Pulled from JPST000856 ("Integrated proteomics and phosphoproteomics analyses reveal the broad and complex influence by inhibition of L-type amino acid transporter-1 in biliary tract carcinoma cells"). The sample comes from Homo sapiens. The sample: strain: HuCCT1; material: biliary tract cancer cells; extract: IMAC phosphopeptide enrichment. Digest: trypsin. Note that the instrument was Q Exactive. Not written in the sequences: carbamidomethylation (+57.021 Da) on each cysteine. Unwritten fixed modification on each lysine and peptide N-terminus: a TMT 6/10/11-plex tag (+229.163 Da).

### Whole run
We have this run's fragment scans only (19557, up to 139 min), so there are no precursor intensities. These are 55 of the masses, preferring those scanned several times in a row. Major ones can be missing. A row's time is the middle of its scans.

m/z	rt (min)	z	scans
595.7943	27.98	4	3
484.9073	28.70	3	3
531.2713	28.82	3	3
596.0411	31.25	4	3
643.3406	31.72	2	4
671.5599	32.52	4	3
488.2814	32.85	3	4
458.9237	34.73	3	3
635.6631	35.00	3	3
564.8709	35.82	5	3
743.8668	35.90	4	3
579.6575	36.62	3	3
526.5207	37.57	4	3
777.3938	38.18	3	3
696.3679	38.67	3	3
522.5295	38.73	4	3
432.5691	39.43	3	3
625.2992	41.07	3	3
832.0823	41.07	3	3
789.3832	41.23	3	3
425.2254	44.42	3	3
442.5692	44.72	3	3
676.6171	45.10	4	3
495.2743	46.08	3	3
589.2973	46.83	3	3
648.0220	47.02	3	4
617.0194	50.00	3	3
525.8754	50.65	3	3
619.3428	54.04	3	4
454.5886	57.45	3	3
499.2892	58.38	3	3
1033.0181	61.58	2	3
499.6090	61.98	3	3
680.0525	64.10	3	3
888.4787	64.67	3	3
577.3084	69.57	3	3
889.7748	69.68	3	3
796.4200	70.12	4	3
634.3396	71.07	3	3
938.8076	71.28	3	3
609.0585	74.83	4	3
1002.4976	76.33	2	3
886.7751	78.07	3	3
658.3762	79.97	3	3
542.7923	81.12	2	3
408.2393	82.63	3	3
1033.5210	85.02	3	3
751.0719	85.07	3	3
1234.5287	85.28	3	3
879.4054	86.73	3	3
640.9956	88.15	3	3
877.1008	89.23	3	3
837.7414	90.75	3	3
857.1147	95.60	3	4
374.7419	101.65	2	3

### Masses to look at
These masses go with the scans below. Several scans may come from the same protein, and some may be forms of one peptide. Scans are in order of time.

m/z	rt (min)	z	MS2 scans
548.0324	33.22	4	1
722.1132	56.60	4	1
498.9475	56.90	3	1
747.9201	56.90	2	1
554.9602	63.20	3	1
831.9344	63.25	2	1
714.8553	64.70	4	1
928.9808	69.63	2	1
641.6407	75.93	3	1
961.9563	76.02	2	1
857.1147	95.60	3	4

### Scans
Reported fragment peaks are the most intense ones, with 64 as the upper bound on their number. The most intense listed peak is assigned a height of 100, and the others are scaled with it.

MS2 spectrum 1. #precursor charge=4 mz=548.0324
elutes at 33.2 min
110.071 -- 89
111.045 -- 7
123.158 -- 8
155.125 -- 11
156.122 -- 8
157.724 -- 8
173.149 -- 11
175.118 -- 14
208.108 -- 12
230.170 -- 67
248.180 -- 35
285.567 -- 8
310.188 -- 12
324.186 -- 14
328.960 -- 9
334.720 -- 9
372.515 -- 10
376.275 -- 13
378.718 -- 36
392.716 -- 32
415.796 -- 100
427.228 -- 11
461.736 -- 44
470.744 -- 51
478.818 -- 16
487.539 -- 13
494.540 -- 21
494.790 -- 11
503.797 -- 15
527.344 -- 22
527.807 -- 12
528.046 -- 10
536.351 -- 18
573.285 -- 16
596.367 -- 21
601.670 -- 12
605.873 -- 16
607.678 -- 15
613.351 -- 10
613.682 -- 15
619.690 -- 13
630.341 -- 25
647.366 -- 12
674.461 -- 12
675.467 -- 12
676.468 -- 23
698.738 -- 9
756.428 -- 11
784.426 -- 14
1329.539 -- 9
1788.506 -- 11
Best hit: RSSSHSS(ph)PGS(ph)PKK (60%); else RSSSHS(ph)SPGS(ph)PKK (35%)
The site of the modification is ambiguous.
Ion assignments, taking the likeliest candidate: imm(H) (110.071), tag ion (230.170), b4^2 (324.186), y1 (376.275), b5^2 (392.716), y3^2 (415.796), b6-H2O^2 (427.228), b7-H3PO4^2 (470.744), y5-H3PO4^2 (478.818), y6-H3PO4^2 (527.344), y5^2 (527.807), b4-NH3 (630.341), b4 (647.366), a5 (756.428), b5 (784.426)

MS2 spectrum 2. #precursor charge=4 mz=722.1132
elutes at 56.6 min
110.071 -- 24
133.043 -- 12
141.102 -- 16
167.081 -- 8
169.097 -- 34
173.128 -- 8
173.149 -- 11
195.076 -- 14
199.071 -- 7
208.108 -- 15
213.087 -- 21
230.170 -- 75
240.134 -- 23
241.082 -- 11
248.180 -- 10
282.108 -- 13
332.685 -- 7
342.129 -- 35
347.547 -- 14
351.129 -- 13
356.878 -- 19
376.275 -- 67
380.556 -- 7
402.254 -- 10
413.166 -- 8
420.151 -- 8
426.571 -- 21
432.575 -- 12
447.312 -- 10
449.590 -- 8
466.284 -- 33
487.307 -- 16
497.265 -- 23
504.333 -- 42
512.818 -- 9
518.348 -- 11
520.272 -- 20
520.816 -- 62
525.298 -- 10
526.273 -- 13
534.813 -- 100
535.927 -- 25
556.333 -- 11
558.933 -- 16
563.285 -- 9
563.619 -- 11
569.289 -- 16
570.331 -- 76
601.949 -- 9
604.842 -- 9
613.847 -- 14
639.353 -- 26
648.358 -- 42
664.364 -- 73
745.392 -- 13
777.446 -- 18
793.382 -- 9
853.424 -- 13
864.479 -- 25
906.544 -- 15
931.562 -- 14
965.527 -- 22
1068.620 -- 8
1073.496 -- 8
Best hit: KSEAGHASS(ph)PDSEVTSLCQK (80%); else KSEAGHAS(ph)SPDSEVTSLCQK (15%)
The site of the modification is ambiguous.
Ion assignments, taking the likeliest candidate: imm(H) (110.071), imm(C(cam)) (133.043), internal-PD (213.087), tag ion (230.170), y3^2 (332.685), b6^3 (356.878), y1 (376.275), b7^3 (380.556), b3^2 (402.254), b5^2 (466.284), y2-NH3 (487.307), y2 (504.333), b6^2 (534.813), b11^3 (535.927), b7^2 (570.331), b8-H2O^2 (604.842), b8^2 (613.847), b9-H3PO4^2 (648.358), y3 (664.364), y4 (777.446), y5 (864.479), b5 (931.562), y6 (965.527), b6 (1068.620)

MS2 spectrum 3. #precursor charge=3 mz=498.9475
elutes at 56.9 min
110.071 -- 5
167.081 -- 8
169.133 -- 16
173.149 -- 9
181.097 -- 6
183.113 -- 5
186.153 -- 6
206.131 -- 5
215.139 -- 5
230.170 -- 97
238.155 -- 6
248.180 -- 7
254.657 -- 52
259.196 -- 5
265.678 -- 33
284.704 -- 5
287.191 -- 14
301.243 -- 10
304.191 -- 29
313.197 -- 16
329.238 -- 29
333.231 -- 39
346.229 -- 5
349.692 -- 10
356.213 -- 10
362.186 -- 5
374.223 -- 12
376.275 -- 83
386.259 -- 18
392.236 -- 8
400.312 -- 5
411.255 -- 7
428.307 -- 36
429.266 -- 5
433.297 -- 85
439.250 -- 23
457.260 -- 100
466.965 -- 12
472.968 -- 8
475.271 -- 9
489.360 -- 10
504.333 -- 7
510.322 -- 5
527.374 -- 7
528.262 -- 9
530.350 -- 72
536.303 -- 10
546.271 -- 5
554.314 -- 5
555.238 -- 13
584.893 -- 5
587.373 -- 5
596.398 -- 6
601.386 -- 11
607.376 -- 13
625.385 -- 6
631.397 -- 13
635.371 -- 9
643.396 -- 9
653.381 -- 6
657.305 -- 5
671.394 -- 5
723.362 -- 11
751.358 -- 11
Best hit: GST(ph)PVLTPGK (95%)
Ion assignments: internal-LT (215.139), tag ion (230.170), a1 (259.196), y3^2 (265.678), b1 (287.191), a2 (346.229), b2-H2O (356.213), b2 (374.223), y1 (376.275), y2 (433.297), b3-H3PO4 (457.260), y3 (530.350), b4-H3PO4 (554.314), b3 (555.238), y4 (631.397), b5-H3PO4 (653.381), a5 (723.362), b5 (751.358)

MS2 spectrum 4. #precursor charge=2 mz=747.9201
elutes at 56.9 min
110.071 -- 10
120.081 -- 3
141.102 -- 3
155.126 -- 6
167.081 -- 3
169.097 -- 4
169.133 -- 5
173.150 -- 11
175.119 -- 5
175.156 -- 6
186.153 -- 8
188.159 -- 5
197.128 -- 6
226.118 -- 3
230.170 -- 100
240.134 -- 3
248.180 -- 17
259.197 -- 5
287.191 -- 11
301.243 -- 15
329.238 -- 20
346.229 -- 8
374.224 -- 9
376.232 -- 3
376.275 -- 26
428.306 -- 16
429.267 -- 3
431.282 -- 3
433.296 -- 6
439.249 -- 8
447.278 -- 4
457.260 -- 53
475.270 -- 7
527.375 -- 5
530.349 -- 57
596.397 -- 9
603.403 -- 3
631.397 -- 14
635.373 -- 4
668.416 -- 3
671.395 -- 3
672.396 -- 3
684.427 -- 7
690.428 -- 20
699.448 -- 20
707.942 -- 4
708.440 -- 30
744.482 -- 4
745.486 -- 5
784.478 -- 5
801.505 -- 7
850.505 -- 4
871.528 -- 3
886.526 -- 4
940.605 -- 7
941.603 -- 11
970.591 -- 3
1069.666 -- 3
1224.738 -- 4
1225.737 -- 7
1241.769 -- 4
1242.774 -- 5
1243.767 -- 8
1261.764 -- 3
The same neutral mass as scan 3, at another charge and at about the same time. The peaks in common include scan 3's b1, b2, y1, y2, y3 and y4.
Best hit: GST(ph)PVLTPGK (90%); else GSTPVLT(ph)PGK (5%)
The site of the modification is ambiguous.
Ion assignments, taking the likeliest candidate: tag ion (230.170), a1 (259.197), b1 (287.191), a2 (346.229), b2 (374.224), y1 (376.275), y2 (433.296), b3-H3PO4 (457.260), y3 (530.349), y4 (631.397), y5 (744.482), y7 (940.605)

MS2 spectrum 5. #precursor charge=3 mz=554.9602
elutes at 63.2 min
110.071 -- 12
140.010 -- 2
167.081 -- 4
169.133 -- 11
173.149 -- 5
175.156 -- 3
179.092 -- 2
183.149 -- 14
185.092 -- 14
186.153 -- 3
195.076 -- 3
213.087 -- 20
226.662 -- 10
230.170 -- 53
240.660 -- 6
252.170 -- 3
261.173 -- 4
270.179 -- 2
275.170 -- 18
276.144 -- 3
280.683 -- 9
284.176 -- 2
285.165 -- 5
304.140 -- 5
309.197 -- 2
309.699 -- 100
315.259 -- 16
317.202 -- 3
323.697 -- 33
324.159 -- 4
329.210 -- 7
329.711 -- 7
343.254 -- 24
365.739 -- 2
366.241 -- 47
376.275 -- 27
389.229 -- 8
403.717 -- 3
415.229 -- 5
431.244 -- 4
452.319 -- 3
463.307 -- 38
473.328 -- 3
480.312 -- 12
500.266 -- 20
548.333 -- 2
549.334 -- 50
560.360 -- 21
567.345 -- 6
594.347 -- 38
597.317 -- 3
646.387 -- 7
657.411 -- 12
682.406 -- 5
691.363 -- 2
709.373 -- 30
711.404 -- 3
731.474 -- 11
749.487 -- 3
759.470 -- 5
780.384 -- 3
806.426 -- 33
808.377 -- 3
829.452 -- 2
Best hit: IHS(ph)PIPDMSK (99%)
Ion assignments: imm(H) (110.071), internal-PD-CO (185.092), internal-PD (213.087), tag ion (230.170), b2^2 (240.660), b3-H3PO4^2 (275.170), a1 (315.259), b4-H3PO4^2 (323.697), b3^2 (324.159), b1 (343.254), y1 (376.275), y5^2 (403.717), a2 (452.319), y2 (463.307), b2 (480.312), b3-H3PO4 (549.334), y3 (594.347), b4-H3PO4 (646.387), y4-H2O (691.363), y4 (709.373), b5-H3PO4 (759.470), y5 (806.426)

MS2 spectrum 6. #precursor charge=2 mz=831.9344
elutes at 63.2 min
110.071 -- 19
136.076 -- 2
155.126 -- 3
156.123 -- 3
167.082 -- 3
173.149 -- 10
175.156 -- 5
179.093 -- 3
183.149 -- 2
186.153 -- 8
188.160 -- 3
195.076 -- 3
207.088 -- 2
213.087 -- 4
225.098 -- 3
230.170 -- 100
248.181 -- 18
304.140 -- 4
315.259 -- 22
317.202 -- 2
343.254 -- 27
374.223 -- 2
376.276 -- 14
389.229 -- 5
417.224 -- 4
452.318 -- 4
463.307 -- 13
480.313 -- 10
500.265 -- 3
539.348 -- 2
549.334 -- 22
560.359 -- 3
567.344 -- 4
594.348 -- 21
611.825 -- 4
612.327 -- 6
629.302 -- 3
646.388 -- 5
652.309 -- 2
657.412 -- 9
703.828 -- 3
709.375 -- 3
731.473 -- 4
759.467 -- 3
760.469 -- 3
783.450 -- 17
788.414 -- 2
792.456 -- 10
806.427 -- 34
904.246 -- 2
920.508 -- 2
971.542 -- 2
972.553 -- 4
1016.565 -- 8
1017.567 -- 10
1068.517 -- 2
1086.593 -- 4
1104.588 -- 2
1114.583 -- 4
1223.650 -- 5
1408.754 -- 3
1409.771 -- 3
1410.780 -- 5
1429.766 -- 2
Same neutral mass as scan 5, in a different charge state and at about the same time. The peaks in common include scan 5's b1, b2, y1, y2, y3, y4 and y5.
Best hit: IHS(ph)PIPDMSK (99%)
Ion assignments: imm(H) (110.071), internal-PD (213.087), tag ion (230.170), a1 (315.259), b1 (343.254), y1 (376.276), a2 (452.318), y2 (463.307), b2 (480.313), b3-H3PO4 (549.334), y3 (594.348), y9-H3PO4^2 (611.825), y9-H3PO4^2 isotope (612.327), b3-H2O (629.302), b4-H3PO4 (646.388), y4 (709.375), b5-H3PO4 (759.467), y5-H2O (788.414), y5 (806.427), b7-H3PO4 (971.542), y7 (1016.565)

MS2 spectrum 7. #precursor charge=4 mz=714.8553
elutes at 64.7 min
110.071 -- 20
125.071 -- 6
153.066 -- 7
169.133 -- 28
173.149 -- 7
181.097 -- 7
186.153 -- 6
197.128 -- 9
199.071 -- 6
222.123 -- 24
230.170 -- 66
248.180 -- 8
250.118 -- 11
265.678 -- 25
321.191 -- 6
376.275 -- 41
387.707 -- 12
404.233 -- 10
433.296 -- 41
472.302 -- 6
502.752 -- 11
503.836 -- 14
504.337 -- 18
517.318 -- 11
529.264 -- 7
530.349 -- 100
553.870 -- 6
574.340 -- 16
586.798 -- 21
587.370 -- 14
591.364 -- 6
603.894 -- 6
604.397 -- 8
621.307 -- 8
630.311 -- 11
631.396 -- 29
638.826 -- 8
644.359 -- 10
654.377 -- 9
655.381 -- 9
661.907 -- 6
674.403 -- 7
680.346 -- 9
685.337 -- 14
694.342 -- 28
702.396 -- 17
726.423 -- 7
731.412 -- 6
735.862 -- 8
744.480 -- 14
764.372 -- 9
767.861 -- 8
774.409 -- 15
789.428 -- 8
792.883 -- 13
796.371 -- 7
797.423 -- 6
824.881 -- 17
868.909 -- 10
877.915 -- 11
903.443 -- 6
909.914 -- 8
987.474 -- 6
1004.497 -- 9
Compared with scan 4, this peptide measures about 1361.57 Da heavier. Shared peaks include scan 4's y1, y2, y3, y4 and y5.
Best hit: SRWDETPASQM(ox)GGST(ph)PVLTPGK (80%); else SRWDETPASQM(ox)GGS(ph)TPVLTPGK (20%)
The site of the modification is ambiguous.
Ion assignments, taking the likeliest candidate: internal-PV-CO (169.133), internal-PV (197.128), tag ion (230.170), y3^2 (265.678), b3-H2O^2 (321.191), y1 (376.275), b4^2 (387.707), y2 (433.296), b6^2 (502.752), y3 (530.349), b8^2 (586.798), b9-H2O^2 (621.307), b9^2 (630.311), y4 (631.396), b10-H2O^2 (685.337), b10^2 (694.342), y5 (744.480), b11^2 (767.861), b4 (774.409), b12^2 (796.371), b13^2 (824.881), b5 (903.443), b15-H3PO4^2 (909.914), b6-NH3 (987.474), b6 (1004.497)

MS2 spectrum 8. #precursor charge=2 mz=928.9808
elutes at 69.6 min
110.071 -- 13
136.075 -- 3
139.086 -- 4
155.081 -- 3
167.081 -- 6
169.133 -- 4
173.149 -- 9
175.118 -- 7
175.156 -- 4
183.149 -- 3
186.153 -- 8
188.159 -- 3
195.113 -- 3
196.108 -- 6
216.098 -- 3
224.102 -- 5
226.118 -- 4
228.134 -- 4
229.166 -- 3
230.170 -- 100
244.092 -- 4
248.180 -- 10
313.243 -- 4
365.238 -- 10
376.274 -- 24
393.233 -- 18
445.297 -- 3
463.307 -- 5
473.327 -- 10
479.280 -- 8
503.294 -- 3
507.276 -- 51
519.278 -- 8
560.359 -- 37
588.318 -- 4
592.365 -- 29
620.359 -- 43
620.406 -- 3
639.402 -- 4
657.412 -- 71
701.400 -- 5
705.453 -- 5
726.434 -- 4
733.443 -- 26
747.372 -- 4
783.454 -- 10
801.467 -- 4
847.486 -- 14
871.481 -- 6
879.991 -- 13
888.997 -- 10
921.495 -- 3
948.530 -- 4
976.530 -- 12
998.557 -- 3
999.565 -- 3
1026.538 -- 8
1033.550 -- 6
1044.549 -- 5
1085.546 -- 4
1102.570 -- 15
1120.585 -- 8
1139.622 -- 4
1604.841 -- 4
Best hit: YNLINEGS(ph)PPSK (99%)
Ion assignments: imm(Y) (136.075), internal-PP (195.113), internal-NE-CO (216.098), internal-NL (228.134), tag ion (230.170), internal-NE (244.092), a1 (365.238), y1 (376.274), b1 (393.233), y2-H2O (445.297), y2 (463.307), a2 (479.280), b2 (507.276), y3 (560.359), a3 (592.365), b3 (620.359), y4-H2O (639.402), y4 (657.412), a4 (705.453), y5-H3PO4 (726.434), b4 (733.443), y6-H3PO4 (783.454), b5 (847.486), prec-H3PO4^2 (879.991), a6 (948.530), b6 (976.530), y8-H3PO4 (1026.538), b7 (1033.550), b8-H3PO4 (1102.570), y9-H3PO4 (1139.622)

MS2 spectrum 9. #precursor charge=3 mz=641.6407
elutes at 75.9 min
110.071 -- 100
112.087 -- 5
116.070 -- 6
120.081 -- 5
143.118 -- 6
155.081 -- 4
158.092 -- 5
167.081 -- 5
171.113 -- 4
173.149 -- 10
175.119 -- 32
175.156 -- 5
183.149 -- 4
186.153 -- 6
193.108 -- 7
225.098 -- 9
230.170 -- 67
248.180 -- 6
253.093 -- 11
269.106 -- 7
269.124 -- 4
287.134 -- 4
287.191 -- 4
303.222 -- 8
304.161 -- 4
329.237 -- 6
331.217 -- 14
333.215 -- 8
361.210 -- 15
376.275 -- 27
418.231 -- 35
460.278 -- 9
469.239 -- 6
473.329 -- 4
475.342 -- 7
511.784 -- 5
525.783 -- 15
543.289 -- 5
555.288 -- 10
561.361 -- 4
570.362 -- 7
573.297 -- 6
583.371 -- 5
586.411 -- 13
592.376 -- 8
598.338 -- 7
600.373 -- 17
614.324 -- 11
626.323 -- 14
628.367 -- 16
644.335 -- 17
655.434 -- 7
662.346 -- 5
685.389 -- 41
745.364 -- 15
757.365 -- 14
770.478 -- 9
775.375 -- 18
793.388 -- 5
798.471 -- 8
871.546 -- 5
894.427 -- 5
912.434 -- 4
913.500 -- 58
Best hit: MGPLGLDHMAS(ph)SIER (60%); else MGPLGLDHMASS(ph)IER (35%)
The site of the modification is ambiguous.
Ion assignments, taking the likeliest candidate: imm(H) (110.071), imm(R-NH3) (112.087), internal-LG-CO (143.118), internal-GP (155.081), y1-NH3 (158.092), internal-LG (171.113), y1 (175.119), internal-DH-CO (225.098), tag ion (230.170), internal-DH (253.093), internal-HM (269.106), y2-NH3 (287.134), y2 (304.161), a1 (333.215), b1 (361.210), b2 (418.231), b8^2 (525.783), y5-H3PO4 (573.297), a4 (600.373), b4 (628.367), y6-H3PO4 (644.335), b5 (685.389), a6 (770.478), y7-H3PO4 (775.375), b6 (798.471), y8-H3PO4 (912.434), b7 (913.500)

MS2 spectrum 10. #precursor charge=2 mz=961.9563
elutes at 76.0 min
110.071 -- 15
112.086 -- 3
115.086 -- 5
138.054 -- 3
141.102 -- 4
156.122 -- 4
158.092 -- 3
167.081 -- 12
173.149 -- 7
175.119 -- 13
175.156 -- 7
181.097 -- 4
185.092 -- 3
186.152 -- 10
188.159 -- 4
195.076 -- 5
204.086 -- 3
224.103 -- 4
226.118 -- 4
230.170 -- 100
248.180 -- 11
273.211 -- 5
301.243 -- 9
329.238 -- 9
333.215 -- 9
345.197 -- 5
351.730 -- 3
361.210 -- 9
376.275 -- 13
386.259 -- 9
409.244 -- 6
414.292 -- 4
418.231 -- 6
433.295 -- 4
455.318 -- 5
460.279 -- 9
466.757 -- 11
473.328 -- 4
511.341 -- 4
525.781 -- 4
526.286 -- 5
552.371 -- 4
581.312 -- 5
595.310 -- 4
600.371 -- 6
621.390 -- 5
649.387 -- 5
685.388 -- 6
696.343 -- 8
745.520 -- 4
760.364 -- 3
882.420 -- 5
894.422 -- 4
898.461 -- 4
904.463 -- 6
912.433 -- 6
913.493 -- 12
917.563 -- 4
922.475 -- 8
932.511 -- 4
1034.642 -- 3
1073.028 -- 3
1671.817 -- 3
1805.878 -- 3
Best hit: MGPLGLDHMAS(ph)SIER (45%); else MGPLGLDHMASS(ph)IER (40%)
The site of the modification is ambiguous.
Ion assignments, taking the likeliest candidate: imm(H) (110.071), imm(R-NH3) (112.086), y1-NH3 (158.092), y1 (175.119), tag ion (230.170), a1 (333.215), b1 (361.210), b2 (418.231), b8^2 (525.781), b5 (685.388), y8-H3PO4 (912.433), b7 (913.493)

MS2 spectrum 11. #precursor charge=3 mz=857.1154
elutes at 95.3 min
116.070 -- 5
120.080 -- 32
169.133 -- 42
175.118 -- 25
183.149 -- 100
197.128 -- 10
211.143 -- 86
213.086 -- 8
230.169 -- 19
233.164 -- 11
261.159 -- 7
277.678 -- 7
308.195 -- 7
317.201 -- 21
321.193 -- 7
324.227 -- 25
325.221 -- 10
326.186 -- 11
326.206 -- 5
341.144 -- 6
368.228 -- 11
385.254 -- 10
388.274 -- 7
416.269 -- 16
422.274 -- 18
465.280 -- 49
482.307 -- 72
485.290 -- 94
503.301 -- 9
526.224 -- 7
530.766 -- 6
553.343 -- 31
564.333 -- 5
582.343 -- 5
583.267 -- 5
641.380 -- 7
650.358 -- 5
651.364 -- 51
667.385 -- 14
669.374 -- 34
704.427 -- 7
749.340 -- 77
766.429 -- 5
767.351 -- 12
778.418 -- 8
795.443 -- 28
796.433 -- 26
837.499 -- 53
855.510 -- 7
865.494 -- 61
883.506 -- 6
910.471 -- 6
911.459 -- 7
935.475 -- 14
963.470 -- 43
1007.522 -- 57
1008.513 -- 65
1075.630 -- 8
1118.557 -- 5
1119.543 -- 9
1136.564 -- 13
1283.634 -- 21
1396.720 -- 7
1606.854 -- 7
Best hit: none found

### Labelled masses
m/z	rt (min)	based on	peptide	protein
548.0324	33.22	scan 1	RSSSHSS(ph)PGS(ph)PKK (site uncertain)	ZCCHC8
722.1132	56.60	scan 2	KSEAGHASS(ph)PDSEVTSLCQK (site uncertain)	ZCCHC8
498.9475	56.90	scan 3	GST(ph)PVLTPGK	SF3B1
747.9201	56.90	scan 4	GST(ph)PVLTPGK (site uncertain)	SF3B1
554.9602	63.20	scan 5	IHS(ph)PIPDMSK	ZCCHC8
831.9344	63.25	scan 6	IHS(ph)PIPDMSK	ZCCHC8
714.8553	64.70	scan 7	SRWDETPASQM(ox)GGST(ph)PVLTPGK (site uncertain)	SF3B1
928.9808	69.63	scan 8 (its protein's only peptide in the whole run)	YNLINEGS(ph)PPSK	SLFN13 (rests on one peptide)
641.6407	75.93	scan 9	MGPLGLDHMAS(ph)SIER (site uncertain)	HNRNPM
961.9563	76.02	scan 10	MGPLGLDHMAS(ph)SIER (site uncertain)	HNRNPM
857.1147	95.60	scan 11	not assigned	-

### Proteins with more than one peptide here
- Scans 1, 2, 5 and 6: 3 peptides of Zinc finger CCHC domain-containing protein 8 (ZCCHC8, Q6NZY4). These scans cover residues 418-430, 590-609 and 656-665 of its 707 residues.
- Scans 3, 4 and 7: 2 peptides of Splicing factor 3B subunit 1 (SF3B1, O75533). These scans cover residues 336-357 of its 1304 residues.